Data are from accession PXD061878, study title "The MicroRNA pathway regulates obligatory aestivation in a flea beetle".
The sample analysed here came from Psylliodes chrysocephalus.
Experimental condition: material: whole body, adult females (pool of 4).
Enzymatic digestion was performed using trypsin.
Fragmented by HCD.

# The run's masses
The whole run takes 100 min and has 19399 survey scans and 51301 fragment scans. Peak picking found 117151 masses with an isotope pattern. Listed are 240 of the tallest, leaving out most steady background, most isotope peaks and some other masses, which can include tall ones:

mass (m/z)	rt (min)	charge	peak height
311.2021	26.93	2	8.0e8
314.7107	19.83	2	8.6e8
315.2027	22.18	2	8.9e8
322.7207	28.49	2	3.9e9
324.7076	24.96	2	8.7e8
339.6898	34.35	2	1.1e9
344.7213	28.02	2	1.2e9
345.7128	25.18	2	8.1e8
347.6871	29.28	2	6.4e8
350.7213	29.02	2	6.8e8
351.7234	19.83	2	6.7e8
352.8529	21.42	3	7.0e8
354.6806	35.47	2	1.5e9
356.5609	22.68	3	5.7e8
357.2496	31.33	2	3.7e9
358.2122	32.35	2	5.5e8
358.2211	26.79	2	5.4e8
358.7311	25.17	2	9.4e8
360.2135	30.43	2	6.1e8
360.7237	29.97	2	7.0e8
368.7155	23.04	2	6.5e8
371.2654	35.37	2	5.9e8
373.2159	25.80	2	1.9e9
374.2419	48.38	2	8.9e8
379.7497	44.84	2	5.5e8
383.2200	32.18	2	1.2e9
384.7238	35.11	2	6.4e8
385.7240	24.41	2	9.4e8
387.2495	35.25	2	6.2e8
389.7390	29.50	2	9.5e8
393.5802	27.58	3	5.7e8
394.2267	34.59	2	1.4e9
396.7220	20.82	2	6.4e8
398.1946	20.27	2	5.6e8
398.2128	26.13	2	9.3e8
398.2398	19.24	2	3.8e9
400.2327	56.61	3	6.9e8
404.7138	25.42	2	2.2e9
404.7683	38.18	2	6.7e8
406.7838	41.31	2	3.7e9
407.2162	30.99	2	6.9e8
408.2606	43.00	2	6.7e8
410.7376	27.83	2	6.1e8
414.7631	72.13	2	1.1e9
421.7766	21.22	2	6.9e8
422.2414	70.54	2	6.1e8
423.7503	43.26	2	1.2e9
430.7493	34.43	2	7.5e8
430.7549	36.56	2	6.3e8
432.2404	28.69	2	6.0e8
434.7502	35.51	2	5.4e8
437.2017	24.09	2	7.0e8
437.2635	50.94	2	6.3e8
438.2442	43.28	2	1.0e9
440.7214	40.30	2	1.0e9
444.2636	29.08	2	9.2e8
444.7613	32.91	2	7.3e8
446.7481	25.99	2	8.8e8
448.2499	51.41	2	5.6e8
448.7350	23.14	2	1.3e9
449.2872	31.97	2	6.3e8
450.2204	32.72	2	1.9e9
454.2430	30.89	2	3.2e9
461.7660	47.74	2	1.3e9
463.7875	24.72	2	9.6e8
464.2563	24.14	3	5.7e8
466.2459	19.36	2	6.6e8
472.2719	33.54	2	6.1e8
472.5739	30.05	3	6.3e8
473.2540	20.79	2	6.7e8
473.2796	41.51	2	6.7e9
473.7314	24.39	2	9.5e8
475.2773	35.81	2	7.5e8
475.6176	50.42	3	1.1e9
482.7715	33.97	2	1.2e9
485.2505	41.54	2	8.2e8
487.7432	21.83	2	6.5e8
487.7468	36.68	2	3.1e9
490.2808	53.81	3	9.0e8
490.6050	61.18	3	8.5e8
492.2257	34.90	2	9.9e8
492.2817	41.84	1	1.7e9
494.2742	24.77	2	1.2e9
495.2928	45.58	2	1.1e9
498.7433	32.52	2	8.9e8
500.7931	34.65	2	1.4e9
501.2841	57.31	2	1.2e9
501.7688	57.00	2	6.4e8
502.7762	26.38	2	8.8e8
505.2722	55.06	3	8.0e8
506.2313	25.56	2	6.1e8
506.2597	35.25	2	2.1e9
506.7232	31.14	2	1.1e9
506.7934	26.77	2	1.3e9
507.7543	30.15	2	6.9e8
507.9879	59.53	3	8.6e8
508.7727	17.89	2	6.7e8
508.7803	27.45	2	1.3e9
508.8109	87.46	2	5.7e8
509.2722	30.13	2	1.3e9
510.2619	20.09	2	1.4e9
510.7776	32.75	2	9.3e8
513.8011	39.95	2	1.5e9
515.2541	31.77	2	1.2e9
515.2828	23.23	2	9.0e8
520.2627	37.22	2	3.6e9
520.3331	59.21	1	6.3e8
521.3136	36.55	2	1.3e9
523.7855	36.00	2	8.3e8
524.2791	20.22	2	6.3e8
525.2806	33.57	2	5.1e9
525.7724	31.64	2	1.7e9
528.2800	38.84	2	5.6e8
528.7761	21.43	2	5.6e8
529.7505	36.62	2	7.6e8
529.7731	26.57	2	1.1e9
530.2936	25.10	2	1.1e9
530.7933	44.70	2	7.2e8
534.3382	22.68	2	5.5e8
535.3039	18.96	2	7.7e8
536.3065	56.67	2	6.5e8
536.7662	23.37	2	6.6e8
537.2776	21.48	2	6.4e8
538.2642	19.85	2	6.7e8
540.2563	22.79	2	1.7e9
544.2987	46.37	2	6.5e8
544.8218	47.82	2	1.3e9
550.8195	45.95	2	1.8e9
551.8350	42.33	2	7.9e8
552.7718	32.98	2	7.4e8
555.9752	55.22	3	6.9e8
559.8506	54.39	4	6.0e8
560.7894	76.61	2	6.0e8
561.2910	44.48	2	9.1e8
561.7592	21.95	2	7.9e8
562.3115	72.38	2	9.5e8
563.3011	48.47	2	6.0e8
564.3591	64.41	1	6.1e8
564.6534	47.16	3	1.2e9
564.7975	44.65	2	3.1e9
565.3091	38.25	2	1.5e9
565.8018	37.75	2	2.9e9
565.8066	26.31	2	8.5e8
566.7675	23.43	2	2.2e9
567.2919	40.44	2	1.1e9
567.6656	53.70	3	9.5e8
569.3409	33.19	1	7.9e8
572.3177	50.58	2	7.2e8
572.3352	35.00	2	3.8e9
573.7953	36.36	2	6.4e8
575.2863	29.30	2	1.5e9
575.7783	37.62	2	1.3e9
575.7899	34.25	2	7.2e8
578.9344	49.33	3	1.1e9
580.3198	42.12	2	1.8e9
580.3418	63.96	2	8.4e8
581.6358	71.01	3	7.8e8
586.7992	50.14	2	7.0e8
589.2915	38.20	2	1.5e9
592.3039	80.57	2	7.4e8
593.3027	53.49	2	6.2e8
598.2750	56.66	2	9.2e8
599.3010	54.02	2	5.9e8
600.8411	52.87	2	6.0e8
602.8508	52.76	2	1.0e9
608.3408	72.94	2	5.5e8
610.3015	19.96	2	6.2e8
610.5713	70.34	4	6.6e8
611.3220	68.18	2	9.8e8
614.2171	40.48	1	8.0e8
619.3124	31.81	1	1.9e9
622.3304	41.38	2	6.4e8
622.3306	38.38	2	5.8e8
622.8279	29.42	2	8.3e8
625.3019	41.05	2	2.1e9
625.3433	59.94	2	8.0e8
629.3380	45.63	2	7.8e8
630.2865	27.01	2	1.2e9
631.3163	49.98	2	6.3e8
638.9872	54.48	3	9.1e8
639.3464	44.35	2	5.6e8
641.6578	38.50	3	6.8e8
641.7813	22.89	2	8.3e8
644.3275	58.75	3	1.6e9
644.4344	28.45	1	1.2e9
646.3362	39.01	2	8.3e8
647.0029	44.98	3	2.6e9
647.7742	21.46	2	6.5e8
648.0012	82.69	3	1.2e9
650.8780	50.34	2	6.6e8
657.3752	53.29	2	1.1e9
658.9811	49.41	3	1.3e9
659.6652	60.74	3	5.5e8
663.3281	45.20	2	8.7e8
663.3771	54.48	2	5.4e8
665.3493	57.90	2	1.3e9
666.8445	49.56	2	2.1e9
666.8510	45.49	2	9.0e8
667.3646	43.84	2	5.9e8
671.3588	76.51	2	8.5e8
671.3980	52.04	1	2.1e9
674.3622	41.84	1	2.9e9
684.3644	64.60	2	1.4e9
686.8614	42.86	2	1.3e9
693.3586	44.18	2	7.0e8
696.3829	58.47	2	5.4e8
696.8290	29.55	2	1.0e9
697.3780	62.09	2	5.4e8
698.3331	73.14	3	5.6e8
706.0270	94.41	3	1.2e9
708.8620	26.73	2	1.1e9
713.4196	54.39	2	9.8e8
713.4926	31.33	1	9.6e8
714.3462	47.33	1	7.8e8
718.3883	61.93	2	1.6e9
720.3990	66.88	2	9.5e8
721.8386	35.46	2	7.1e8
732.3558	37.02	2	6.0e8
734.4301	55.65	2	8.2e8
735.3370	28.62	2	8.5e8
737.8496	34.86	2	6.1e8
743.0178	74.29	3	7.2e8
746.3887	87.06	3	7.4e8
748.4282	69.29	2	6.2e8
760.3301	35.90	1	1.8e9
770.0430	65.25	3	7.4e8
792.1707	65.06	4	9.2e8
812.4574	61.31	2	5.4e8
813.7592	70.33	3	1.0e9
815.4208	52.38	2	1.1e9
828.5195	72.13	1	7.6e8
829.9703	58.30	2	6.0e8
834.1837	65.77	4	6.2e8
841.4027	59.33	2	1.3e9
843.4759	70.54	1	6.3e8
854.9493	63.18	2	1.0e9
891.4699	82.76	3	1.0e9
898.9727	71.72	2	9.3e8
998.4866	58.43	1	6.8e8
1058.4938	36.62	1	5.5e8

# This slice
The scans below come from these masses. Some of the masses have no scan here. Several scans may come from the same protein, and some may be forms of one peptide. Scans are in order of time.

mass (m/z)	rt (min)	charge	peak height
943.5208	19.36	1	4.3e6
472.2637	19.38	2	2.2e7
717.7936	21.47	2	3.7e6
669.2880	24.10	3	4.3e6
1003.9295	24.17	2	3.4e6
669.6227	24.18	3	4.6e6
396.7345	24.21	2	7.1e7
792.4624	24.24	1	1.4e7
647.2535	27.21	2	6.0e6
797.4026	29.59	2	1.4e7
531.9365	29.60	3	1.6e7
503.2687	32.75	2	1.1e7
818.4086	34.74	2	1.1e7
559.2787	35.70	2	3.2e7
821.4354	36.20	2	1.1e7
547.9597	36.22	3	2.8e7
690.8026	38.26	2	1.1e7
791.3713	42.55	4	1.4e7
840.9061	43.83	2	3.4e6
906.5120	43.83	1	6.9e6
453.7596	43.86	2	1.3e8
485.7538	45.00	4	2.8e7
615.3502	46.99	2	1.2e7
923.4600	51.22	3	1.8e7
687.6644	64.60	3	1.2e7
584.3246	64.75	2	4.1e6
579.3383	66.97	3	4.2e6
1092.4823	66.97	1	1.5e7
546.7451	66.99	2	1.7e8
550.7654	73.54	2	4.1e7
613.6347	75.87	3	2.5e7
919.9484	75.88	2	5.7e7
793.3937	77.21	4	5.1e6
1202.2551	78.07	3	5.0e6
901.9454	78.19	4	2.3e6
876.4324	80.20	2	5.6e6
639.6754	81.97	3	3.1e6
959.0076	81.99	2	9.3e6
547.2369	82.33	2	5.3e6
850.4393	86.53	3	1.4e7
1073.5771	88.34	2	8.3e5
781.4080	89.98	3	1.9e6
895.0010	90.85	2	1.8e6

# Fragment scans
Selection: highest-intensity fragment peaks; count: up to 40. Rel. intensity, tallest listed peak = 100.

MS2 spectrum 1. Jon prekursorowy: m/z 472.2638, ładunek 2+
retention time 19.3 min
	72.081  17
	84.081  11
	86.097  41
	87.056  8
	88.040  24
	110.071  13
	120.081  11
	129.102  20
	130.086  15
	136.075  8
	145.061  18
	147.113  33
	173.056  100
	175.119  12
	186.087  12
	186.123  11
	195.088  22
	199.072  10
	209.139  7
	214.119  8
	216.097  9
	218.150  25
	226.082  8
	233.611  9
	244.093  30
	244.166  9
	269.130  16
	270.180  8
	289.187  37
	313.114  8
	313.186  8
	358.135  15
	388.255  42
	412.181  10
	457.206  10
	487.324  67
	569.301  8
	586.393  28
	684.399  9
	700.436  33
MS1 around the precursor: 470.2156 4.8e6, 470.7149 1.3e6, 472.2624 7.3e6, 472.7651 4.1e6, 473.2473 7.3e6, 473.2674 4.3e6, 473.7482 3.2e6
Annotation: y1 +K = 147.113; y2 +A = 218.150; y3 +A = 289.187; y4 +V = 388.255; y5 +V = 487.324; y5++ = 244.166; y6 +V = 586.393; y7 +N = 700.436; b2 +DG = 173.056; b3 +A = 244.093; b4 +N = 358.135; b5 +V = 457.206; y1-H2O = 129.102; y1-NH3 = 130.086; b3-H2O = 226.082; a1 = 88.040; a2 = 145.061; a3 = 216.097; int. AN = 186.087; int. NV-CO = 186.123; int. NV = 214.119; int. VVA = 270.180; int. NVV = 313.186; Imm-V = 72.081; Imm-K-NH3 = 84.081; Imm-N = 87.056
Peptide call: DGANVVVAAK
Assignment confidence: 99%
From: Hydroxysteroid dehydrogenase-like protein 2 (PSYICH_LOCUS8619, A0A9P0GF12)

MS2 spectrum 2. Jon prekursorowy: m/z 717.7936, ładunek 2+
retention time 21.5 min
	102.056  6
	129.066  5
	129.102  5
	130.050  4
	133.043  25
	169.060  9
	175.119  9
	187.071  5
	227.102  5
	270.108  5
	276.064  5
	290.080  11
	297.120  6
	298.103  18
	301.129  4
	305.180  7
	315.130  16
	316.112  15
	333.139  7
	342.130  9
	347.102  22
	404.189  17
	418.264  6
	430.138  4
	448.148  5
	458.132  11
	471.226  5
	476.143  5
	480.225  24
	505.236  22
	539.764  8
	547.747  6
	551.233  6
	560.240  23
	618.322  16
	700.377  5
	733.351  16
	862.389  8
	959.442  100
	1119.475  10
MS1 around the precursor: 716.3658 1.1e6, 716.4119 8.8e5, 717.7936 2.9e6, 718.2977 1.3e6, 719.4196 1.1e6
Annotation: y1 +R = 175.119; y4 +GGD = 404.189; y5 +T = 505.236; y6 +L = 618.322; y7 +D = 733.351; y8 +E = 862.389; y9 +P = 959.442; y9++ = 480.225; y10 +C(+57.02) = 1119.475; y10++ = 560.240; b2 +EG = 187.071; b3 +E = 316.112; b4 +C(+57.02) = 476.143; y10-H2O++ = 551.233; b2-H2O = 169.060; b3-H2O = 298.103; b4-H2O = 458.132; a1 = 102.056; a4 = 448.148; int. PE = 227.102; int. EC(+57.02) = 290.080; int. PED = 342.130; int. GEC(+57.02) = 347.102; Imm-C(cam) = 133.043
Peptide call: EGEC(+57.02)PEDLTGGDR
Assignment confidence: 99%
From: Protein sleepless (PSYICH_LOCUS7702, A0A9P0CND8)

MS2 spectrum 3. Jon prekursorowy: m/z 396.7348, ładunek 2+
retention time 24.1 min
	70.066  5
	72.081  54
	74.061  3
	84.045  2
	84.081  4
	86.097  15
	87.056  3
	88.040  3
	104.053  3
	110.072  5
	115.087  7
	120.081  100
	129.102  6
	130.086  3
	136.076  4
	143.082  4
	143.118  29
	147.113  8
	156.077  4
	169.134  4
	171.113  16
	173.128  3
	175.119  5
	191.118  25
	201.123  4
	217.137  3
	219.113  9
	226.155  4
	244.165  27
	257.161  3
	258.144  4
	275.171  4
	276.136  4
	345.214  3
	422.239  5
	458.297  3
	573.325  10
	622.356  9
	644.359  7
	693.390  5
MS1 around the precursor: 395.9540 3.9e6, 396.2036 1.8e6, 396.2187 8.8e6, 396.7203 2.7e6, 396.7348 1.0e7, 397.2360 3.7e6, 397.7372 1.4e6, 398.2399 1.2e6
Annotation: y1 +K = 147.113; y2 +Q = 275.171; y3 +F = 422.239; y5 +SL = 622.356; y6 +A = 693.390; b2 +VA = 171.113; b3 +S = 258.144; y1-H2O = 129.102; y1-NH3 = 130.086; y2-H2O = 257.161; a2 = 143.118; int. SL-CO = 173.128; int. SL = 201.123; int. FQ = 276.136; Imm-V = 72.081; Imm-Q-NH3 = 84.045; Imm-K-NH3 = 84.081; Imm-L/I = 86.097; Imm-F = 120.081
Peptide call: VASLFQK
Assignment confidence: 99%
From: Hydroxysteroid dehydrogenase-like protein 2 (PSYICH_LOCUS8619, A0A9P0GF12)

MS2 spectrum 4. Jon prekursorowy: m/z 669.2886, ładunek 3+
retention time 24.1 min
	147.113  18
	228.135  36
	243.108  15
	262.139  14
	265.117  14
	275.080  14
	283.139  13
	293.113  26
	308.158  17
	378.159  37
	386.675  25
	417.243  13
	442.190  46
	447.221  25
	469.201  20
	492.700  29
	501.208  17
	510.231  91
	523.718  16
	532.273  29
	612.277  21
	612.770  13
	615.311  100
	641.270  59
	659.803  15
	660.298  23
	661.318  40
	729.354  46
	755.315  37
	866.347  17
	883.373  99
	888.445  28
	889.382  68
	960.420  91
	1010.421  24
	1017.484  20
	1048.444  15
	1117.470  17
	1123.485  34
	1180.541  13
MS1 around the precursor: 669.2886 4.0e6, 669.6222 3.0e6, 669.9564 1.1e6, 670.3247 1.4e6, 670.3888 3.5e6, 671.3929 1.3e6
Annotation: y1 +K = 147.113; y2 +D = 262.139; y4 +NA = 447.221; y6 +PA = 615.311; y6++ = 308.158; y7 +N = 729.354; y8 +C(+57.02) = 889.382; y9 +A = 960.420; y10 +Y = 1123.485; b5 = 510.231; b6 +M = 641.270; b7 +N = 755.315; b7++ = 378.159; b8 +Q = 883.373; b8++ = 442.190; b9++ +Y = 523.718; b10 +A = 1117.470; b8-NH3 = 866.347; int. NQ = 243.108; int. C(+57.02)N = 275.080; int. NPA = 283.139; int. PANAD = 469.201
Peptide call: HGVTDMNQYAC(+57.02)NPANADK
Assignment confidence: 99%
From: Hydroxysteroid dehydrogenase-like protein 2 (PSYICH_LOCUS8619, A0A9P0GF12)

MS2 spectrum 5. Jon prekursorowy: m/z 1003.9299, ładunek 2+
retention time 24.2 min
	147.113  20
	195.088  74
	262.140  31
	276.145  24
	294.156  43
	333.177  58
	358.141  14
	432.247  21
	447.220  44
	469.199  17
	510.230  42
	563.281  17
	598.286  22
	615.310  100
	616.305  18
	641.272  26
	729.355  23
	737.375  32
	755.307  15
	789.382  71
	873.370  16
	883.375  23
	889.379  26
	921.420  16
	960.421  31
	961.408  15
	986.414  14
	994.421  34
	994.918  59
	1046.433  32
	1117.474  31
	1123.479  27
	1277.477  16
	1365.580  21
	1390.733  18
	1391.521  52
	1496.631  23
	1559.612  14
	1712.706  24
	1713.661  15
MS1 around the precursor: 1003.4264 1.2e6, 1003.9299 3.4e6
Annotation: y1 +K = 147.113; y2 +D = 262.140; y3 +A = 333.177; y4 +N = 447.220; y6 +PA = 615.310; y7 +N = 729.355; y8 +C(+57.02) = 889.379; y9 +A = 960.421; y10 +Y = 1123.479; y12 +NQ = 1365.580; y13 +M = 1496.631; y15 +TD = 1712.706; b2 +HG = 195.088; b3 +V = 294.156; b5 +TD = 510.230; b6 +M = 641.272; b7 +N = 755.307; b8 +Q = 883.375; b9 +Y = 1046.433; b10 +A = 1117.474; y6-NH3 = 598.286; b3-H2O = 276.145; precursor-H2O++ = 994.421; precursor-NH3++ = 994.918
Peptide call: HGVTDMNQYAC(+57.02)NPANADK isolated at M+1
Assignment confidence: 99%
From: Hydroxysteroid dehydrogenase-like protein 2 (PSYICH_LOCUS8619, A0A9P0GF12)

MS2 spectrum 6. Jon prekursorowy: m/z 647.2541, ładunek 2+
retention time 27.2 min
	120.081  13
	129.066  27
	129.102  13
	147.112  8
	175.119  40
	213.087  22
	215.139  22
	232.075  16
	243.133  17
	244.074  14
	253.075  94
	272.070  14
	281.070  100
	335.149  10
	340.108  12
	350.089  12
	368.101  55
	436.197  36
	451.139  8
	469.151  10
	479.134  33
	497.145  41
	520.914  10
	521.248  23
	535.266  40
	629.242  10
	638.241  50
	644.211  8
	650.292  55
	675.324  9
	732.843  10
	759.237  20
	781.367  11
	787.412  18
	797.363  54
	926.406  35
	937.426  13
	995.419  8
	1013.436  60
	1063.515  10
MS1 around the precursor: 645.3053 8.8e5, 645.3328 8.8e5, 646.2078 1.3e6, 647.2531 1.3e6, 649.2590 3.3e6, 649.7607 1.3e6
Annotation: y1 +R = 175.119; y2 +C(+57.02) = 335.149; y3 +T = 436.197; y4 +V = 535.266; y5 +D = 650.292; y6 +F = 797.363; y7 +E = 926.406; y8 +S = 1013.436; b2 +C(+39.99)H = 281.070; b3 +S = 368.101; b4 +E = 497.145; b5 +F = 644.211; b6 +D = 759.237; y8-H2O = 995.419; b3-H2O = 350.089; b4-H2O = 479.134; a2 = 253.075; a3 = 340.108; a4 = 469.151; precursor-H2O++ = 638.241; Imm-F = 120.081
Peptide call: C(+39.99)HSEFDVTC(+57.02)R
Assignment confidence: 75%
From: Protein sleepless (PSYICH_LOCUS7702, A0A9P0CND8), if the peptide is right

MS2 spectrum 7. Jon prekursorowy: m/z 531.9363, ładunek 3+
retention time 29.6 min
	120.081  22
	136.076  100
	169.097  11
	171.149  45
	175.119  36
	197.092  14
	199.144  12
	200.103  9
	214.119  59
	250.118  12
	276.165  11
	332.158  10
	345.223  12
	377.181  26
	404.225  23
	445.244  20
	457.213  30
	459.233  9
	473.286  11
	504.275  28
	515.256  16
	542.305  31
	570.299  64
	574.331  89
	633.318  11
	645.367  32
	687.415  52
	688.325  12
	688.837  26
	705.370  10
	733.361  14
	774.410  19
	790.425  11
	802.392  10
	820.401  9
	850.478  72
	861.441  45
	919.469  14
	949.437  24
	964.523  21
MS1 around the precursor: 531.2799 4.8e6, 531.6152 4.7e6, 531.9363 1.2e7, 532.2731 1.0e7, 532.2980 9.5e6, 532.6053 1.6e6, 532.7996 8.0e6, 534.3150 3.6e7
Annotation: y1 +R = 175.119; y2 +T = 276.165; y3 +Q = 404.225; y5 +LQ = 645.367; y6 +E = 774.410; y7 +S = 861.441; b4 = 457.213; b5 +I = 570.299; b6 +Y = 733.361; b7 +S = 820.401; b8 +E = 949.437; y4-NH3 = 515.256; a5 = 542.305; a6 = 705.370; Imm-Y = 136.076
Peptide call: DRANIYSELQQTR
Assignment confidence: 99%
From: Myosin heavy chain, muscle (PSYICH_LOCUS1747, A0A9P0CEG7)
Likely interfering peptide: VNYITQGLR, charge 2, m/z 532.30; its peaks: b2 = 214.119; y3 = 345.223; b3 = 377.181; y5 = 574.331; y6 = 687.415; y7 = 850.478; y8 = 964.523

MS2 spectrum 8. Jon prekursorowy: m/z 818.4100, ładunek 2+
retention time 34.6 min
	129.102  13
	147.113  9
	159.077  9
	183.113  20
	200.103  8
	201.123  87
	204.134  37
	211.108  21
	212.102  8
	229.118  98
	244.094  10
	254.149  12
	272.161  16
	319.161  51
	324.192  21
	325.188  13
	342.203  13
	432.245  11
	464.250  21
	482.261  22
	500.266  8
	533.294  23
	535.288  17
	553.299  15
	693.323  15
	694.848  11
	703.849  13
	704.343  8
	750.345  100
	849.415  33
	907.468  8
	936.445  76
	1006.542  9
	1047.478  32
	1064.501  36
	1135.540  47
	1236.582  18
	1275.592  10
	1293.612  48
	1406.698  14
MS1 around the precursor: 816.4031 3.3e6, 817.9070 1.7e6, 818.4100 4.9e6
Annotation: no ion series assigned
Peptide call: unassigned

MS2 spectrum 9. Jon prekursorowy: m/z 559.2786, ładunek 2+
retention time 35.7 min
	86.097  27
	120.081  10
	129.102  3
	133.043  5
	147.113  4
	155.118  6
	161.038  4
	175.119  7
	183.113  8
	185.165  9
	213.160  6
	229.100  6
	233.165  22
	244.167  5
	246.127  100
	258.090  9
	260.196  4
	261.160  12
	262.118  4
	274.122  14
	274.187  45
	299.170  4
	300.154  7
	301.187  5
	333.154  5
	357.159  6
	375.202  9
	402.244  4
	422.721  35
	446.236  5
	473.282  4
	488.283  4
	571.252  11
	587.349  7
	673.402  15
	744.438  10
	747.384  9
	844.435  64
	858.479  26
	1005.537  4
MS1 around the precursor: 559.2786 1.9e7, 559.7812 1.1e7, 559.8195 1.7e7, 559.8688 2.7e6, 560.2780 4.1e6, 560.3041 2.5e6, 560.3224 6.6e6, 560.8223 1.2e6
Annotation: y1 +R = 175.119; y2 +V = 274.187; y4 +VD = 488.283; y5 +V = 587.349; y6 +C(+57.02) = 747.384; y7 +P = 844.435; y7++ = 422.721; b2 +C(+57.02)L = 274.122; a1 = 133.043; a2 = 246.127; int. PC(+57.02) = 258.090; int. PC(+57.02)V = 357.159; int. PC(+57.02)VVD = 571.252; Imm-L/I = 86.097
Peptide call: C(+57.02)LPC(+57.02)VVDVR
Assignment confidence: 99%
From: Hydroxysteroid dehydrogenase-like protein 2 (PSYICH_LOCUS8619, A0A9P0GF12)
Likely interfering peptide: IFNAISAGVAR, charge 2, m/z 559.82; its peaks: b2 = 261.160; b3 = 375.202; y4 = 402.244; y5 = 473.282; y7 = 673.402; y8 = 744.438; y9 = 858.479

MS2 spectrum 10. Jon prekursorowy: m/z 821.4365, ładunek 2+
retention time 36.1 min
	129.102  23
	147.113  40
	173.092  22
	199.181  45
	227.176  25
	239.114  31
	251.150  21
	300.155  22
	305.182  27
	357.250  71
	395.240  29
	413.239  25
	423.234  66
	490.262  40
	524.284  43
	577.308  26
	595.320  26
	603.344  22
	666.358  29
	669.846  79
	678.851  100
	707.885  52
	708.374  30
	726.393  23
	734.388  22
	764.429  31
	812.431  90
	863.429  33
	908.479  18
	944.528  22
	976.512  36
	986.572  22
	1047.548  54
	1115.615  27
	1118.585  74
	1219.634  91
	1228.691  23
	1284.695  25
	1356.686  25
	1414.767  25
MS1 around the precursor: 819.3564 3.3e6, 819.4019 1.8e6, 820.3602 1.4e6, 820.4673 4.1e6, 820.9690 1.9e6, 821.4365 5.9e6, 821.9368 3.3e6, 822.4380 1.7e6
Annotation: y1 +K = 147.113; y3 +SA = 305.182; y6 +GGA = 490.262; y7 +L = 603.344; y8 +M = 734.388; y9 +E = 863.429; y10 +I = 976.512; y11 +A = 1047.548; y12 +A = 1118.585; y13 +T = 1219.634; y14 +H = 1356.686; y14++ = 678.851; b2 +TA = 173.092; b4 +IH = 423.234; b5 +T = 524.284; b6 +A = 595.320; b7 +A = 666.358; b9 +IE = 908.479; y1-H2O = 129.102; y14-H2O++ = 669.846; y15-H2O++ = 726.393; b6-H2O = 577.308; a4 = 395.240; precursor-H2O++ = 812.431; int. HT = 239.114; int. IH = 251.150
Peptide call: TAIHTAAIEMLGGASAK
Assignment confidence: 99%
From: Hydroxysteroid dehydrogenase-like protein 2 (PSYICH_LOCUS8619, A0A9P0GF12)

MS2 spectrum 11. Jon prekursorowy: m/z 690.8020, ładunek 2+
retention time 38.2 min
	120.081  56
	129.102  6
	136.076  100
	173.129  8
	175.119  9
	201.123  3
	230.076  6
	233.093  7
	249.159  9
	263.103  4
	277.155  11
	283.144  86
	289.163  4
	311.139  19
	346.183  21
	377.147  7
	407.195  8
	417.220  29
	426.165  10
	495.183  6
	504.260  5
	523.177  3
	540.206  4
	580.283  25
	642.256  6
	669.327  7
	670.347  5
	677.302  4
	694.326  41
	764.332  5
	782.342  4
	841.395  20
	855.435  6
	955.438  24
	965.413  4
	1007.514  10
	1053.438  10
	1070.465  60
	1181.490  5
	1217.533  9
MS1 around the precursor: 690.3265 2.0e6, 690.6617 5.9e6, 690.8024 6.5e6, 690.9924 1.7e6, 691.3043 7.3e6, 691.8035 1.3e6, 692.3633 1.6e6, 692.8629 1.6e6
Annotation: y1 +R = 175.119; y2 +N = 289.163; y3 +G = 346.183; y4 +A = 417.220; y5 +Y = 580.283; y6 +N = 694.326; y7 +F = 841.395; y8 +N = 955.438; y9 +D = 1070.465; y10 +F = 1217.533; b2 +YF = 311.139; b3 +D = 426.165; b4 +N = 540.206; y6-NH3 = 677.302; y9-NH3 = 1053.438; b4-NH3 = 523.177; a2 = 283.144; int. DN = 230.076; int. FD = 263.103; int. FDN = 377.147; Imm-F = 120.081; Imm-Y = 136.076
Peptide call: YFDNFNYAGNR
Assignment confidence: 99%
From: Protein sleepless (PSYICH_LOCUS7702, A0A9P0CND8)

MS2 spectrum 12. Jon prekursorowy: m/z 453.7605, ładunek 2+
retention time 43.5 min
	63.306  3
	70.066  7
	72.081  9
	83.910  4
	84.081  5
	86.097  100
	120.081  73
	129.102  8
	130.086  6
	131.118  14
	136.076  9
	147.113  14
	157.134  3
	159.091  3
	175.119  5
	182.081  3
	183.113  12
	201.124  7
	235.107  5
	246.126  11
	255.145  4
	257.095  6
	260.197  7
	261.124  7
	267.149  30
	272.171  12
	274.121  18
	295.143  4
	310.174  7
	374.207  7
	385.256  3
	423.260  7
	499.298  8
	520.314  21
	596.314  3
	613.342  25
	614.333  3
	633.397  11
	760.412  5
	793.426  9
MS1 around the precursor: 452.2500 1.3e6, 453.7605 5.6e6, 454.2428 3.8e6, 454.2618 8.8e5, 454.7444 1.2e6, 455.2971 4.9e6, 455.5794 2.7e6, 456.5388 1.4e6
Annotation: y1 +K = 147.113; y2 +L = 260.197; y3 +Y = 423.260; y4 +P = 520.314; y5 +L = 633.397; y6 +C(+57.02) = 793.426; b2 +IC(+57.02) = 274.121; b6 = 760.412; y1-H2O = 129.102; y1-NH3 = 130.086; a2 = 246.126; int. PY = 261.124; int. LPY = 374.207; Imm-P = 70.066; Imm-K-NH3 = 84.081; Imm-L/I = 86.097; Imm-Y = 136.076
Peptide call: IC(+57.02)LPYLK
Assignment confidence: 99%
From: Hydroxysteroid dehydrogenase-like protein 2 (PSYICH_LOCUS8619, A0A9P0GF12)

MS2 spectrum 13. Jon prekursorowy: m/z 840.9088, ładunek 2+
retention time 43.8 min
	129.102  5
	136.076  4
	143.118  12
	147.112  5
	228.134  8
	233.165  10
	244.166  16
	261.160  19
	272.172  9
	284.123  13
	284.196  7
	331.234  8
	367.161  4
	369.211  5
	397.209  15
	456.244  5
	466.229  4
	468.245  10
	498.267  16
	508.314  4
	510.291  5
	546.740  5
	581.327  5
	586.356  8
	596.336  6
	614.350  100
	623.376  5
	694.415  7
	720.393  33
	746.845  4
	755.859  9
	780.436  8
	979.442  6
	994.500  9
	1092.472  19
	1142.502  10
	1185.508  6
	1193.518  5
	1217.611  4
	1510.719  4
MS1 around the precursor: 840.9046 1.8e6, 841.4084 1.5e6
Annotation: y1 +K = 147.112; y8 = 979.442; y9 +Y = 1142.502; y13 = 1510.719; y13++ = 755.859; y1-H2O = 129.102; y13-H2O++ = 746.845; a1 = 143.118; Imm-Y = 136.076
Peptide call: (+57.02)-LPGTIYTAC(+57.02)EEIEK
Assignment confidence: 40%
From: Hydroxysteroid dehydrogenase-like protein 2 (PSYICH_LOCUS8619, A0A9P0GF12), if the peptide is right

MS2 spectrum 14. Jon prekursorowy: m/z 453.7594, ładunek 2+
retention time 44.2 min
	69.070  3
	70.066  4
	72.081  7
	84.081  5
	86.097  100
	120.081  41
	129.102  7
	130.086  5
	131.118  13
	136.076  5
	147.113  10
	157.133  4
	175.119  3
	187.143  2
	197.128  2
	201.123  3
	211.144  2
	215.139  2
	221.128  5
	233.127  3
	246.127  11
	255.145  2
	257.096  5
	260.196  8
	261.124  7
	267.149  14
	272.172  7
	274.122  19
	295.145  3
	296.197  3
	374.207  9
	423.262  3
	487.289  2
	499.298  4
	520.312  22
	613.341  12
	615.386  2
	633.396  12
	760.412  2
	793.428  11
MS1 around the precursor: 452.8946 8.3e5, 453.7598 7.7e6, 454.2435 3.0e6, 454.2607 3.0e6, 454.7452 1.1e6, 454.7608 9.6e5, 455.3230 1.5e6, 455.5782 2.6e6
The same precursor as scan 12. The peaks in common include that scan's b2, b6, y1, y2, y3, y4, y5 and y6.
Annotation: y1 +K = 147.113; y2 +L = 260.196; y3 +Y = 423.262; y4 +P = 520.312; y5 +L = 633.396; y6 +C(+57.02) = 793.428; b2 +IC(+57.02) = 274.122; b6 = 760.412; y1-H2O = 129.102; y1-NH3 = 130.086; a2 = 246.127; int. LP = 211.144; int. PY-CO = 233.127; int. PY = 261.124; int. LPY = 374.207; int. LPYL = 487.289; Imm-P = 70.066; Imm-K-NH3 = 84.081; Imm-L/I = 86.097; Imm-Y = 136.076
Peptide call: IC(+57.02)LPYLK
Assignment confidence: 99%
From: Hydroxysteroid dehydrogenase-like protein 2 (PSYICH_LOCUS8619, A0A9P0GF12)

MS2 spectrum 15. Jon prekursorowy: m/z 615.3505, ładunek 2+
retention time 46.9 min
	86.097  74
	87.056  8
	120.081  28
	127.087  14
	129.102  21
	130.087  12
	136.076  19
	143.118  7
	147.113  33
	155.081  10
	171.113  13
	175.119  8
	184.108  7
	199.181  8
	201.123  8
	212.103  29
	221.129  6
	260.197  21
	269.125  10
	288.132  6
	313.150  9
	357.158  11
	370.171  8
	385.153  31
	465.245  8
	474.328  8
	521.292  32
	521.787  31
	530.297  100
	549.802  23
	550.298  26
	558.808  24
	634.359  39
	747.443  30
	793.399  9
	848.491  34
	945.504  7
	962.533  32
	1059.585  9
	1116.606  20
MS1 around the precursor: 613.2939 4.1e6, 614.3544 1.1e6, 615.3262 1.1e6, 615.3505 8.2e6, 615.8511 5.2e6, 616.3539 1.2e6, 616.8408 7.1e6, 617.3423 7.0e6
Annotation: y1 +K = 147.113; y2 +L = 260.197; y4 +TI = 474.328; y5 +C(+57.02) = 634.359; y6 +I = 747.443; y7 +T = 848.491; y8 +N = 962.533; y9 +P = 1059.585; y9++ = 530.297; y10 +G = 1116.606; y10++ = 558.808; b2 +IG = 171.113; y1-H2O = 129.102; y1-NH3 = 130.087; y8-NH3 = 945.504; y9-H2O++ = 521.292; y9-NH3++ = 521.787; y10-H2O++ = 549.802; y10-NH3++ = 550.298; b5-H2O = 465.245; a2 = 143.118; int. GP-CO = 127.087; int. GP = 155.081; int. PN-CO = 184.108; int. PN = 212.103; int. GPN = 269.125; int. PNT = 313.150; int. GPNT = 370.171; Imm-L/I = 86.097; Imm-N = 87.056
Peptide call: IGPNTIC(+57.02)TILK
Assignment confidence: 99%
From: Uncharacterized protein (PSYICH_LOCUS2424, A0A9P0CIP7)

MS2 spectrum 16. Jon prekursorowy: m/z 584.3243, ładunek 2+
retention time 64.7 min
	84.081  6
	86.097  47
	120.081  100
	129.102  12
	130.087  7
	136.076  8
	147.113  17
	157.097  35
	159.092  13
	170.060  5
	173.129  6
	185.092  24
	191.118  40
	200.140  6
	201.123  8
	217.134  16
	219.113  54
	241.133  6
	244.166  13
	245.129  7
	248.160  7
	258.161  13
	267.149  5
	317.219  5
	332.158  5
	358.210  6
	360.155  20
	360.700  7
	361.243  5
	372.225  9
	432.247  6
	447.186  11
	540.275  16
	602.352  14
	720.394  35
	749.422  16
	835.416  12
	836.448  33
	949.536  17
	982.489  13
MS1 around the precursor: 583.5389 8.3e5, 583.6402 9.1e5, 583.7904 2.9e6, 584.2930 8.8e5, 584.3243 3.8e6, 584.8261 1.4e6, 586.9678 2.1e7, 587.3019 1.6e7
Annotation: y1 +K = 147.113; y3 +AV = 317.219; y4 +D = 432.247; y6 +GL = 602.352; y7 +F = 749.422; y8 +S = 836.448; y9 +L = 949.536; b2 +FA = 219.113; y1-H2O = 129.102; y1-NH3 = 130.087; a2 = 191.118; int. LS-CO = 173.129; int. LS = 201.123; Imm-K-NH3 = 84.081; Imm-L/I = 86.097; Imm-F = 120.081
Peptide call: FALSFGLDAVK
Assignment confidence: 99%
From: SCD domain-containing protein (PSYICH_LOCUS13758, A0A9P0D3P6)

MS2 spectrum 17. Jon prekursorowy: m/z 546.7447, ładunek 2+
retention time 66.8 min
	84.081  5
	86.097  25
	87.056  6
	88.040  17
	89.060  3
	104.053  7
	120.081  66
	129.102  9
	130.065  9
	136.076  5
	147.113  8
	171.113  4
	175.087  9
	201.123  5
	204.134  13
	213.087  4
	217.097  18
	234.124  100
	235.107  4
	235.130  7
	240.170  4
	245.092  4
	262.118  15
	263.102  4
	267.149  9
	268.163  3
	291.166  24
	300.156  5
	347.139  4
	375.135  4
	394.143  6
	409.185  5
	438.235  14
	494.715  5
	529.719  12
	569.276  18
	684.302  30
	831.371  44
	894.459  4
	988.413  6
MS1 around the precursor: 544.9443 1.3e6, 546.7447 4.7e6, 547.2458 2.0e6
Annotation: y1 +K = 147.113; y2 +G = 204.134; y3 +S = 291.166; y4 +F = 438.235; y5 +M = 569.276; y6 +D = 684.302; y7 +F = 831.371; b2 +NF = 262.118; b3 +F = 409.185; y1-H2O = 129.102; b2-NH3 = 245.092; a1 = 87.056; a2 = 234.124; int. FS-H2O = 217.097; int. FS = 235.107; int. FD = 263.102; int. FDM = 394.143; Imm-K-NH3 = 84.081; Imm-D = 88.040; Imm-M = 104.053; Imm-F = 120.081
Peptide call: NFFDMFSGK
Assignment confidence: 99%
From: Hydroxysteroid dehydrogenase-like protein 2 (PSYICH_LOCUS8619, A0A9P0GF12)

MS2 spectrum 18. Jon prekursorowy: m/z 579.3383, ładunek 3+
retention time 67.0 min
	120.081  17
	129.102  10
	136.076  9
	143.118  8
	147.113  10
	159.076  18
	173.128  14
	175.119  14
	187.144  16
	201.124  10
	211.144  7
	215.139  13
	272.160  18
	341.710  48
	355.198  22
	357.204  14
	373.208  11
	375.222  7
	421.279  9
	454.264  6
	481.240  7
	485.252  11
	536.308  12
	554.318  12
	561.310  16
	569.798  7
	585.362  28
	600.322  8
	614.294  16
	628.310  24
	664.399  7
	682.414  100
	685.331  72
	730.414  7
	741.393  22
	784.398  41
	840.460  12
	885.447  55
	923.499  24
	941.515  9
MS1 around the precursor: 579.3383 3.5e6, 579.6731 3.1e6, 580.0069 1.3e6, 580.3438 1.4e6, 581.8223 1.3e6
Annotation: y1 +K = 147.113; y3 +LD = 375.222; y5 +PL = 585.362; y6 +P = 682.414; y6++ = 341.710; b2 +LT = 215.139; b4 +EH = 481.240; b5 +F = 628.310; b6 +I = 741.393; b7 +V = 840.460; b8 +T = 941.515; y1-H2O = 129.102; y6-H2O = 664.399; b8-H2O = 923.499; a2 = 187.144; int. VT-CO = 173.128; int. VT = 201.124; int. LP = 211.144; int. LPPL = 421.279; int. PPLLD = 536.308; Imm-F = 120.081
Peptide call: LTEHFIVTLPPLLDK
Assignment confidence: 99%
From: SCD domain-containing protein (PSYICH_LOCUS13758, A0A9P0D3P6)

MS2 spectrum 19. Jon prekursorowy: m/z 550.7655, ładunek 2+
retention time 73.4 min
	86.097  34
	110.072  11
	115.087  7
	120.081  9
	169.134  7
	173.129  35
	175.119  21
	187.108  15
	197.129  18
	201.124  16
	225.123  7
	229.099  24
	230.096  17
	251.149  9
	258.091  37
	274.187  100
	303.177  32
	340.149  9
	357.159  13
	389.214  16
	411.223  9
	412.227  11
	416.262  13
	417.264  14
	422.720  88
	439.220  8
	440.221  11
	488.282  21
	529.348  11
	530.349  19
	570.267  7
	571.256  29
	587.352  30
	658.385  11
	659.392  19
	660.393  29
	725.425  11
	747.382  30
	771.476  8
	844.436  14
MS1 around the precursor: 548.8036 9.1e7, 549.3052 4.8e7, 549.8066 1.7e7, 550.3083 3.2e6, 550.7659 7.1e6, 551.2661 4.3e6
Relative to scan 9, this peptide measures about 17.03 Da lighter. The peaks in common include scan 9's y1, y2, y4, y5, y6, y7 and y7++.
Annotation: y1 +R = 175.119; y2 +V = 274.187; y3 +D = 389.214; y4 +V = 488.282; y5 +V = 587.352; y6 +C(+57.02) = 747.382; y7 +P = 844.436; y7++ = 422.720; a2 = 229.099; int. PC(+57.02)-CO = 230.096; int. PC(+57.02) = 258.091; int. PC(+57.02)V = 357.159; int. PC(+57.02)VVD = 571.256; Imm-L/I = 86.097
Peptide call: C(+39.99)LPC(+57.02)VVDVR
Assignment confidence: 75%
From: Hydroxysteroid dehydrogenase-like protein 2 (PSYICH_LOCUS8619, A0A9P0GF12), if the peptide is right

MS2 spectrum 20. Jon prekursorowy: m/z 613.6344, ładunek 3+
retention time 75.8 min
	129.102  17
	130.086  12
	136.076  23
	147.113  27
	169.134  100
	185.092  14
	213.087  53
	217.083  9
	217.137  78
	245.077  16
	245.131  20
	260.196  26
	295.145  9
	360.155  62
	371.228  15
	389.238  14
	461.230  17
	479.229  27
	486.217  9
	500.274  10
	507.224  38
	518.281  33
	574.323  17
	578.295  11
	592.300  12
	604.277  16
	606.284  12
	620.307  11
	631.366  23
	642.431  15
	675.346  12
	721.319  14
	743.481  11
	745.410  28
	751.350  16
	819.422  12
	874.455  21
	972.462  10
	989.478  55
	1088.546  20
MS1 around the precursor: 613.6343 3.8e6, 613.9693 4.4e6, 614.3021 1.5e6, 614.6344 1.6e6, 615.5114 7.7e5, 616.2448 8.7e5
Annotation: y1 +K = 147.113; y2 +I = 260.196; y3 +E = 389.238; y4 +E = 518.281; y5 +L = 631.366; y6 +N = 745.410; y7 +E = 874.455; y8 +D = 989.478; y9 +V = 1088.546; b2 +LM = 245.131; b5 +PDF = 604.277; b6 +F = 751.350; y1-H2O = 129.102; y1-NH3 = 130.086; y3-H2O = 371.228; y4-H2O = 500.274; a2 = 217.137; int. PD-CO = 185.092; int. PD = 213.087; int. DE-CO = 217.083; int. DE = 245.077; int. FF = 295.145; int. PDF = 360.155; int. ENLE = 486.217; int. PDFF = 507.224; int. PDFFVD = 721.319
Peptide call: LMPDFFVDENLEEIK
Assignment confidence: 99%
From: Hydroxysteroid dehydrogenase-like protein 2 (PSYICH_LOCUS8619, A0A9P0GF12)

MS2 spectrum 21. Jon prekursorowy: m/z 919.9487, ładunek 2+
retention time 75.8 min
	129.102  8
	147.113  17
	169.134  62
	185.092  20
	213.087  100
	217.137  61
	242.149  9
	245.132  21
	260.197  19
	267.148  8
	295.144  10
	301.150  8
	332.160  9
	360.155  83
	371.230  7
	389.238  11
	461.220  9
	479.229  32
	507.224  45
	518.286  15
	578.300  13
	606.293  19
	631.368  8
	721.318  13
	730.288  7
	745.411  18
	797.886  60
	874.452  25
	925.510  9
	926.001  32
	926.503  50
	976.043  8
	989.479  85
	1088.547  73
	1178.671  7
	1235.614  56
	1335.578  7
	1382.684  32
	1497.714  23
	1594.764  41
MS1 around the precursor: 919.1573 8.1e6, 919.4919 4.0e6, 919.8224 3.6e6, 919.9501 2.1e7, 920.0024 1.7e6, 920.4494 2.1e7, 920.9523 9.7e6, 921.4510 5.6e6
The same neutral mass as scan 20, at another charge and at about the same time. Recurring here: that scan's y2, y3, y4, y5, y6, y7, y8 and y9.
Annotation: y1 +K = 147.113; y2 +I = 260.197; y3 +E = 389.238; y4 +E = 518.286; y5 +L = 631.368; y6 +N = 745.411; y7 +E = 874.452; y8 +D = 989.479; y9 +V = 1088.547; y10 +F = 1235.614; y11 +F = 1382.684; y12 +D = 1497.714; y13 +P = 1594.764; y13++ = 797.886; b2 +LM = 245.132; y1-H2O = 129.102; y3-H2O = 371.230; a2 = 217.137; int. PD-CO = 185.092; int. PD = 213.087; int. FF-CO = 267.148; int. FF = 295.144; int. PDF = 360.155; int. PDFF = 507.224; int. PDFFV = 606.293; int. PDFFVD = 721.318
Peptide call: LMPDFFVDENLEEIK
Assignment confidence: 99%
From: Hydroxysteroid dehydrogenase-like protein 2 (PSYICH_LOCUS8619, A0A9P0GF12)

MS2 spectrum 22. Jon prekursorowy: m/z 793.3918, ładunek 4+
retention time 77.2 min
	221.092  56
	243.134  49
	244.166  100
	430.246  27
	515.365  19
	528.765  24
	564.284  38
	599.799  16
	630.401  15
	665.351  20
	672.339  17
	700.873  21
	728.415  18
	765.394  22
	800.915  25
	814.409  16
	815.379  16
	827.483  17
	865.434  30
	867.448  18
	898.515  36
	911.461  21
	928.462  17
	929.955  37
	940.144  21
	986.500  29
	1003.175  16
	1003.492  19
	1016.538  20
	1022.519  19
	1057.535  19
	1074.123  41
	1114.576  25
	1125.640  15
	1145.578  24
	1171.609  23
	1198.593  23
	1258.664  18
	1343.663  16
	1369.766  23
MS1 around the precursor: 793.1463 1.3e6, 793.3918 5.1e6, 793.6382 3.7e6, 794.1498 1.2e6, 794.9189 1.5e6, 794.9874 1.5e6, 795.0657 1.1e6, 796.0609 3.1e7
Annotation: y2 +PK = 244.166; y3 +W = 430.246; y6 +NAL = 728.415; y7 +V = 827.483; y8 +A = 898.515; y10 +NI = 1125.640; y12 +PF = 1369.766; y19++ = 1114.576; y22+++ +C(+57.02)VL = 867.448; y24+++ +SM = 940.144; b2 +YG = 221.092
Peptide call: YGMSMC(+57.02)VLGMHEEFKPFNIAVNALWPK isolated at M+1
Assignment confidence: 90%
From: Hydroxysteroid dehydrogenase-like protein 2 (PSYICH_LOCUS8619, A0A9P0GF12)

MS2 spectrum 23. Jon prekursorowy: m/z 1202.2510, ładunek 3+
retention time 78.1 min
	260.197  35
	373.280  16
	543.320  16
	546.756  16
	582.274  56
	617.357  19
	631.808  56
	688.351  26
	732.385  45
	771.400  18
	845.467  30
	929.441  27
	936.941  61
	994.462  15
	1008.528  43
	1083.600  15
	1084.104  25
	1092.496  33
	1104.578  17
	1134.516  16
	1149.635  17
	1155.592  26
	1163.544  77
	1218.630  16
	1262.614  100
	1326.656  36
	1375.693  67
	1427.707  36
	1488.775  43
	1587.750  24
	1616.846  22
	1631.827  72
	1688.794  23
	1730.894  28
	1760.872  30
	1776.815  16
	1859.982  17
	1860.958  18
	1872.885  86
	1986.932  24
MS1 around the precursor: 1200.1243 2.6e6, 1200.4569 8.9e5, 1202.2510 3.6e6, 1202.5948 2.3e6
Annotation: y2 +LK = 260.197; y3 +I = 373.280; y5 +ED = 617.357; y6 +D = 732.385; y7 +I = 845.467; y8 +Y = 1008.528; y9 +F = 1155.592; y11 +GN = 1326.656; y12 +T = 1427.707; y13 +C(+57.02) = 1587.750; y14 +T = 1688.794; y16 +PS = 1872.885; y16++ = 936.941; y17 +N = 1986.932; b9 = 929.441; b10 +Y = 1092.496; b10++ = 546.756; b11 +A = 1163.544; b11++ = 582.274; b12 +V = 1262.614; b12++ = 631.808; b13 +L = 1375.693; b13++ = 688.351; b14 +I = 1488.775; b15 +Q = 1616.846; b16 +N = 1730.894
Peptide call: KPDIMADSAYAVLIQNPSTC(+57.02)TGNFYIDEDILK isolated at M+2
Assignment confidence: 95%
From: Hydroxysteroid dehydrogenase-like protein 2 (PSYICH_LOCUS8619, A0A9P0GF12)

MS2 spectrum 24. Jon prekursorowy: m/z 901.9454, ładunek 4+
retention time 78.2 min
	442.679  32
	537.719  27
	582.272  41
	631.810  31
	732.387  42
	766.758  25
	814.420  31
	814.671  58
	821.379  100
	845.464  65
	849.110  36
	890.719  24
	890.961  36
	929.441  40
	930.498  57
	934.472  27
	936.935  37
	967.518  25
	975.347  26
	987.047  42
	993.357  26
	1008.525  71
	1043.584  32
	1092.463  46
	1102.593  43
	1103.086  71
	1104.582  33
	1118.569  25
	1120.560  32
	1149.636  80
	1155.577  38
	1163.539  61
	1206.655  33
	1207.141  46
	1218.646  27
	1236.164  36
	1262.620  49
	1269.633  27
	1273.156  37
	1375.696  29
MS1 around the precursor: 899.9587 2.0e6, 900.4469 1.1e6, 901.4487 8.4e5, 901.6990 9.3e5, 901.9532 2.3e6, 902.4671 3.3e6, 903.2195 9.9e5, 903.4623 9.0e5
Annotation: y6 = 732.387; y7 +I = 845.464; y8 +Y = 1008.525; y9 +F = 1155.577; y10 +N = 1269.633; y16++ = 936.935; b9 = 929.441; b11 +YA = 1163.539; b11++ = 582.272; b12 +V = 1262.620; b12++ = 631.810; b13 +L = 1375.696
Peptide call: KPDIMADSAYAVLIQNPSTC(+57.02)TGNFYIDEDILK isolated at M+2
Assignment confidence: 85%
From: Hydroxysteroid dehydrogenase-like protein 2 (PSYICH_LOCUS8619, A0A9P0GF12)

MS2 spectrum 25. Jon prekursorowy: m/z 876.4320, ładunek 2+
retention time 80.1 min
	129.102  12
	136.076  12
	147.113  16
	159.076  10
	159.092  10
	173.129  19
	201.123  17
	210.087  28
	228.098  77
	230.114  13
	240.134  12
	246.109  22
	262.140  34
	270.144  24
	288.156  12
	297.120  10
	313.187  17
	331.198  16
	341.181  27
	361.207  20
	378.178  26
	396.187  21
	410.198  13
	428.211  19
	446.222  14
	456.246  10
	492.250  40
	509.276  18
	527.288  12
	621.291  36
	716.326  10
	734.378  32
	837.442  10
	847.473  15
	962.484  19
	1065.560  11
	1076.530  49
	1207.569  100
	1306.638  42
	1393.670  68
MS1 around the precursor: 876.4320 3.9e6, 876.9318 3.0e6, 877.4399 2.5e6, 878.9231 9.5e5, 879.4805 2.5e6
Annotation: y1 +K = 147.113; y2 +D = 262.140; y3 +V = 361.207; y4 +M = 492.250; y5 +E = 621.291; y6 +I = 734.378; y8 +DI = 962.484; y9 +N = 1076.530; y10 +M = 1207.569; y11 +V = 1306.638; y12 +S = 1393.670; b2 +AS = 159.076; b3 +S = 246.109; b5 +LS = 446.222; y1-H2O = 129.102; b3-H2O = 228.098; b4-H2O = 341.181; b5-H2O = 428.211; b6-H2O = 527.288; int. SL-CO = 173.129; int. SL = 201.123; int. SSL-H2O = 270.144; int. SSL = 288.156; int. NDII = 456.246
Peptide call: ASSLSVMNDIIEMVDK
Assignment confidence: 99%
From: Uncharacterized protein (PSYICH_LOCUS2424, A0A9P0CIP7)

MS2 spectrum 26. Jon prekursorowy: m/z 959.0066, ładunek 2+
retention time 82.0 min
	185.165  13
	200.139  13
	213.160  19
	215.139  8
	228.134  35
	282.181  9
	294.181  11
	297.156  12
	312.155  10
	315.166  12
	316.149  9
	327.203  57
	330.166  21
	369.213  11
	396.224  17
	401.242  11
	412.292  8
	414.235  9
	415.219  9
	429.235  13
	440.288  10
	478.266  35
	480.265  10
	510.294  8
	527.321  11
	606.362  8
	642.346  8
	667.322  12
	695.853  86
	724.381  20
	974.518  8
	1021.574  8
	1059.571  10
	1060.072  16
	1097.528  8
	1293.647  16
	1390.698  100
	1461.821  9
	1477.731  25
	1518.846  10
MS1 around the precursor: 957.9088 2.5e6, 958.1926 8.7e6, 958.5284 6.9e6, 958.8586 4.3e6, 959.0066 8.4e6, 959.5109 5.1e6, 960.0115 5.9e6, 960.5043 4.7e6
Annotation: y2 +FK = 294.181; y3 +W = 480.265; y5 +PF = 724.381; y10 = 1293.647; y11 +P = 1390.698; y11++ = 695.853; y12 +S = 1477.731; b2 +VL = 213.160; b3 +N = 327.203; b4 +L = 440.288; b5 +S = 527.321; b5-NH3 = 510.294; b6-H2O = 606.362; a2 = 185.165; a4 = 412.292; int. LN-CO = 200.139; int. LN = 228.134; int. NLS-H2O = 297.156; int. NLS = 315.166; int. PPLNMN = 667.322
Peptide call: VLNLSPPLNMNPFWFK
Assignment confidence: 99%
From: Hydroxysteroid dehydrogenase-like protein 2 (PSYICH_LOCUS8619, A0A9P0GF12)

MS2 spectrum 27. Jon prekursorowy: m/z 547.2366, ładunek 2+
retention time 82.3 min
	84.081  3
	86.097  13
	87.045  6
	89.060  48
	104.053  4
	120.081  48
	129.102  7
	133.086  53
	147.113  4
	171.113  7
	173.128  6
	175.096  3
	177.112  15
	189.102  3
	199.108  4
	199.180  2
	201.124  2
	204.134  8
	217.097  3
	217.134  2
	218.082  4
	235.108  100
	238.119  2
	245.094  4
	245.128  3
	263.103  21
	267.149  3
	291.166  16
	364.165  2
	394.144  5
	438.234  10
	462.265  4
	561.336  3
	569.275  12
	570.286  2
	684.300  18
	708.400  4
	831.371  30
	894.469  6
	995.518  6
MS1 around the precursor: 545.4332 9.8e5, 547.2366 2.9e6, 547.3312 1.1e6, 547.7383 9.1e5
Against scan 17, this peptide measures about 0.98 Da heavier. Recurring here: scan 17's y1, y2, y3, y4, y5, y6 and y7. Moved by the same mass: that scan's b2 to 263.103.
Annotation: y1 +K = 147.113; y2 +G = 204.134; y3 +S = 291.166; y4 +F = 438.234; y5 +M = 569.275; y6 +D = 684.300; y7 +F = 831.371; b2 +N(+0.98)F = 263.103; y1-H2O = 129.102; b2-H2O = 245.094; a2 = 235.108; int. FDM = 394.144; Imm-K-NH3 = 84.081; Imm-M = 104.053; Imm-F = 120.081
Peptide call: N(+0.98)FFDMFSGK
Assignment confidence: 98%
From: Hydroxysteroid dehydrogenase-like protein 2 (PSYICH_LOCUS8619, A0A9P0GF12)

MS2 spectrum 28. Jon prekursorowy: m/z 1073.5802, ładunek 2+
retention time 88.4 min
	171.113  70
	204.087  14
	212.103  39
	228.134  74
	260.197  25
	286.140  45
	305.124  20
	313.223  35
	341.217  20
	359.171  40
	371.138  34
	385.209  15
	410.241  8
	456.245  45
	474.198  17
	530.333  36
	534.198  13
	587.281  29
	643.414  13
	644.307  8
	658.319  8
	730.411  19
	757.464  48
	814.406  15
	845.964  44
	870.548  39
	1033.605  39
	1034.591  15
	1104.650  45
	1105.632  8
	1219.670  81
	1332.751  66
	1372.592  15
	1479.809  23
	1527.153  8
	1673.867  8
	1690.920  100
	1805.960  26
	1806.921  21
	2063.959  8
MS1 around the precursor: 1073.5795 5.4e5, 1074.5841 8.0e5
Annotation: y2 +LK = 260.197; y5 +GNV = 530.333; y6 +L = 643.414; y7 +N = 757.464; y8 +I = 870.548; y9 +Y = 1033.605; y10 +A = 1104.650; y11 +D = 1219.670; y12 +L = 1332.751; y13 +F = 1479.809; y15 +PN = 1690.920; y15++ = 845.964; y16 +D = 1805.960; b2 +AV = 171.113; b3 +G = 228.134; b4 +L = 341.217; b5 +D = 456.245; b8 +PNF = 814.406; b16 = 1673.867; a4 = 313.223; int. PN = 212.103; int. GLD = 286.140; int. PNF = 359.171; int. VGLD = 385.209; int. DPNF = 474.198; int. PNFLD = 587.281; int. PNFLDA = 658.319
Peptide call: AVGLDPNFLDAYINLGNVLK
Assignment confidence: 99%
From: UDP-N-acetylglucosamine--peptide N-acetylglucosaminyltransferase 110 kDa subunit (PSYICH_LOCUS1113, A0A9P0G4F6)

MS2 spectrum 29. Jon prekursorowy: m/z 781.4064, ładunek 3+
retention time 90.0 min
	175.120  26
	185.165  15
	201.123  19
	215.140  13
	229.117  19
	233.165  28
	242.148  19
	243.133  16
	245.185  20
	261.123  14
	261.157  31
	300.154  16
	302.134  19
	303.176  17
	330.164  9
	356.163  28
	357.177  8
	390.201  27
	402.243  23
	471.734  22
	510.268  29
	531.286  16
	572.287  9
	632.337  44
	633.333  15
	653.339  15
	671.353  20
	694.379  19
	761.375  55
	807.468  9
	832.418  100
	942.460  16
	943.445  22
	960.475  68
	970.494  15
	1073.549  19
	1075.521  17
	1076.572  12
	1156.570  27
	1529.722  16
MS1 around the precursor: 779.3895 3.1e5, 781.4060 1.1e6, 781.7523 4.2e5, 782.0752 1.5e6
Annotation: y1 +R = 175.120; y2 +Q = 303.176; y3 +V = 402.243; y4 +E = 531.286; y5 +T = 632.337; y6 +E = 761.375; y7 +A = 832.418; y8 +Q = 960.475; y9 +L = 1073.549; b2 +LD = 229.117; b5 +LTE = 572.287; b6 +V = 671.353; b9 +EGL = 970.494; b11 +AD = 1156.570; y8-H2O = 942.460; y8-NH3 = 943.445; y8-H2O++ = 471.734; b6-H2O = 653.339; a2 = 201.123; int. LQ = 242.148; int. EGL = 300.154; int. AET = 302.134; int. DLT = 330.164; int. EVQ = 357.177
Peptide call: LDLTEVEGLADLLQAETEVQR
Assignment confidence: 98%
From: tRNA modification GTPase GTPBP3, mitochondrial (PSYICH_LOCUS10594, A0A9P0GBS5)

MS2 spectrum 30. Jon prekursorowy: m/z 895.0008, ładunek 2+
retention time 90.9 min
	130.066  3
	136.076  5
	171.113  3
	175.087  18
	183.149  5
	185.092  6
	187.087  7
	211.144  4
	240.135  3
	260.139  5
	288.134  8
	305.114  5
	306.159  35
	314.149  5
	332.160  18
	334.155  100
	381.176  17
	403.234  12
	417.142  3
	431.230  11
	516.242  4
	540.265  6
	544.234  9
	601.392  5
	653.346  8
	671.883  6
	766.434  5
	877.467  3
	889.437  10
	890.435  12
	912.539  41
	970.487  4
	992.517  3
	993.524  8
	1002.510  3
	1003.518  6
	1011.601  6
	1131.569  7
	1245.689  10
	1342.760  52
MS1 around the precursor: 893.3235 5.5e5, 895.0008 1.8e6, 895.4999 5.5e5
Annotation: y5 = 601.392; y8 +PVD = 912.539; y9 +V = 1011.601; y12 +PSF = 1342.760; y12++ = 671.883; b2 +FW = 334.155; b7 = 877.467; a2 = 306.159; int. IP-CO = 183.149; int. PS = 185.092; int. IP = 211.144; int. PSF-H2O = 314.149; int. PSF = 332.160; int. PSFV = 431.230; int. PVDLD = 540.265; int. PVDLDL = 653.346
Peptide call: FWIPSFVPVDLDLIK
Assignment confidence: 90%
From: Cytochrome P450 (PSYICH_LOCUS5224, A0A9P0CP50)

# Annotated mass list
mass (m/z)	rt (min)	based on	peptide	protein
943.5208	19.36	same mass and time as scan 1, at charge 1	DGANVVVAAK	Hydroxysteroid dehydrogenase-like protein 2 (A0A9P0GF12)
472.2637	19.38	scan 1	DGANVVVAAK	Hydroxysteroid dehydrogenase-like protein 2 (A0A9P0GF12)
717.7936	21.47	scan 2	EGEC(+57.02)PEDLTGGDR	Protein sleepless (A0A9P0CND8)
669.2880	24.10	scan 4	HGVTDMNQYAC(+57.02)NPANADK	Hydroxysteroid dehydrogenase-like protein 2 (A0A9P0GF12)
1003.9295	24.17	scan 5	HGVTDMNQYAC(+57.02)NPANADK isolated at M+1	Hydroxysteroid dehydrogenase-like protein 2 (A0A9P0GF12)
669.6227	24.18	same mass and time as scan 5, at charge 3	HGVTDMNQYAC(+57.02)NPANADK isolated at M+1	Hydroxysteroid dehydrogenase-like protein 2 (A0A9P0GF12)
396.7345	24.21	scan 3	VASLFQK	Hydroxysteroid dehydrogenase-like protein 2 (A0A9P0GF12)
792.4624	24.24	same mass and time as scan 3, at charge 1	VASLFQK	Hydroxysteroid dehydrogenase-like protein 2 (A0A9P0GF12)
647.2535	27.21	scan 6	C(+39.99)HSEFDVTC(+57.02)R (uncertain)	Protein sleepless (A0A9P0CND8), if the peptide is right
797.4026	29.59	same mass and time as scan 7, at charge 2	DRANIYSELQQTR	Myosin heavy chain, muscle (A0A9P0CEG7)
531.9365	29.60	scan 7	DRANIYSELQQTR	Myosin heavy chain, muscle (A0A9P0CEG7)
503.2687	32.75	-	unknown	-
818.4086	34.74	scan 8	unknown	-
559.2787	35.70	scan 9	C(+57.02)LPC(+57.02)VVDVR	Hydroxysteroid dehydrogenase-like protein 2 (A0A9P0GF12)
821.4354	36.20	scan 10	TAIHTAAIEMLGGASAK	Hydroxysteroid dehydrogenase-like protein 2 (A0A9P0GF12)
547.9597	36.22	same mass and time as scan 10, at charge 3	TAIHTAAIEMLGGASAK	Hydroxysteroid dehydrogenase-like protein 2 (A0A9P0GF12)
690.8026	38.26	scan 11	YFDNFNYAGNR	Protein sleepless (A0A9P0CND8)
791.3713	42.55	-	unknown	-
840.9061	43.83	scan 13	(+57.02)-LPGTIYTAC(+57.02)EEIEK (only a guess)	Hydroxysteroid dehydrogenase-like protein 2 (A0A9P0GF12), if the peptide is right
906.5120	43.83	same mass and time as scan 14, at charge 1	IC(+57.02)LPYLK	Hydroxysteroid dehydrogenase-like protein 2 (A0A9P0GF12)
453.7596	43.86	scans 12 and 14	IC(+57.02)LPYLK	Hydroxysteroid dehydrogenase-like protein 2 (A0A9P0GF12)
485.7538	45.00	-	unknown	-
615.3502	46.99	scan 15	IGPNTIC(+57.02)TILK	Uncharacterized protein (A0A9P0CIP7)
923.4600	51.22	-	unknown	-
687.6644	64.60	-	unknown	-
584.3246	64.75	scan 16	FALSFGLDAVK	SCD domain-containing protein (A0A9P0D3P6)
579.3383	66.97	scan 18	LTEHFIVTLPPLLDK	SCD domain-containing protein (A0A9P0D3P6)
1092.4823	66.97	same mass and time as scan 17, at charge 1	NFFDMFSGK	Hydroxysteroid dehydrogenase-like protein 2 (A0A9P0GF12)
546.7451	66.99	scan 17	NFFDMFSGK	Hydroxysteroid dehydrogenase-like protein 2 (A0A9P0GF12)
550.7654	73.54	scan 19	C(+39.99)LPC(+57.02)VVDVR (uncertain)	Hydroxysteroid dehydrogenase-like protein 2 (A0A9P0GF12), if the peptide is right
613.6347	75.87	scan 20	LMPDFFVDENLEEIK	Hydroxysteroid dehydrogenase-like protein 2 (A0A9P0GF12)
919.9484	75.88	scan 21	LMPDFFVDENLEEIK	Hydroxysteroid dehydrogenase-like protein 2 (A0A9P0GF12)
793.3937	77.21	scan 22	YGMSMC(+57.02)VLGMHEEFKPFNIAVNALWPK isolated at M+1	Hydroxysteroid dehydrogenase-like protein 2 (A0A9P0GF12)
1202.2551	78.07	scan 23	KPDIMADSAYAVLIQNPSTC(+57.02)TGNFYIDEDILK isolated at M+2	Hydroxysteroid dehydrogenase-like protein 2 (A0A9P0GF12)
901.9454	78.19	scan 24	KPDIMADSAYAVLIQNPSTC(+57.02)TGNFYIDEDILK isolated at M+2	Hydroxysteroid dehydrogenase-like protein 2 (A0A9P0GF12)
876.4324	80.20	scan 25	ASSLSVMNDIIEMVDK	Uncharacterized protein (A0A9P0CIP7)
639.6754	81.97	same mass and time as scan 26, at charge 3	VLNLSPPLNMNPFWFK	Hydroxysteroid dehydrogenase-like protein 2 (A0A9P0GF12)
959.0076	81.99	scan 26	VLNLSPPLNMNPFWFK	Hydroxysteroid dehydrogenase-like protein 2 (A0A9P0GF12)
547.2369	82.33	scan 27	N(+0.98)FFDMFSGK	Hydroxysteroid dehydrogenase-like protein 2 (A0A9P0GF12)
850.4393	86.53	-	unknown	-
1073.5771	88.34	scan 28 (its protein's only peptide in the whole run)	AVGLDPNFLDAYINLGNVLK	UDP-N-acetylglucosamine--peptide N-acetylglucosaminyltransferase 110 kDa subunit (A0A9P0G4F6) (rests on one peptide)
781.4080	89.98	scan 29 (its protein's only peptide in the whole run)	LDLTEVEGLADLLQAETEVQR	tRNA modification GTPase GTPBP3, mitochondrial (A0A9P0GBS5) (rests on one peptide)
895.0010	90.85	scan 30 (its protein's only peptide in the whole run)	FWIPSFVPVDLDLIK	Cytochrome P450 (A0A9P0CP50) (rests on one peptide)

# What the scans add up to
- Scans 1, 3, 4, 5, 9, 10, 12, 14, 17, 20, 21, 22, 23, 24, 26 and 27: 11 peptides of Hydroxysteroid dehydrogenase-like protein 2 (PSYICH_LOCUS8619, A0A9P0GF12). These scans cover residues 32-41, 67-75, 134-140, 147-162, 172-215, 220-251, 253-285, 308-314 and 373-381 of its 416 residues. Scans 13 and 19 may belong here too.
- Scans 2 and 11: 2 peptides of Protein sleepless (PSYICH_LOCUS7702, A0A9P0CND8). These scans cover residues 52-62 and 119-131 of its 171 residues. Scan 6 may belong here too.
- Scans 15 and 25: 2 peptides of Uncharacterized protein (PSYICH_LOCUS2424, A0A9P0CIP7). These scans cover residues 42-57 and 85-95 of its 233 residues.
- Scans 16 and 18: 2 peptides of SCD domain-containing protein (PSYICH_LOCUS13758, A0A9P0D3P6). These scans cover residues 602-616 and 991-1001 of its 1130 residues.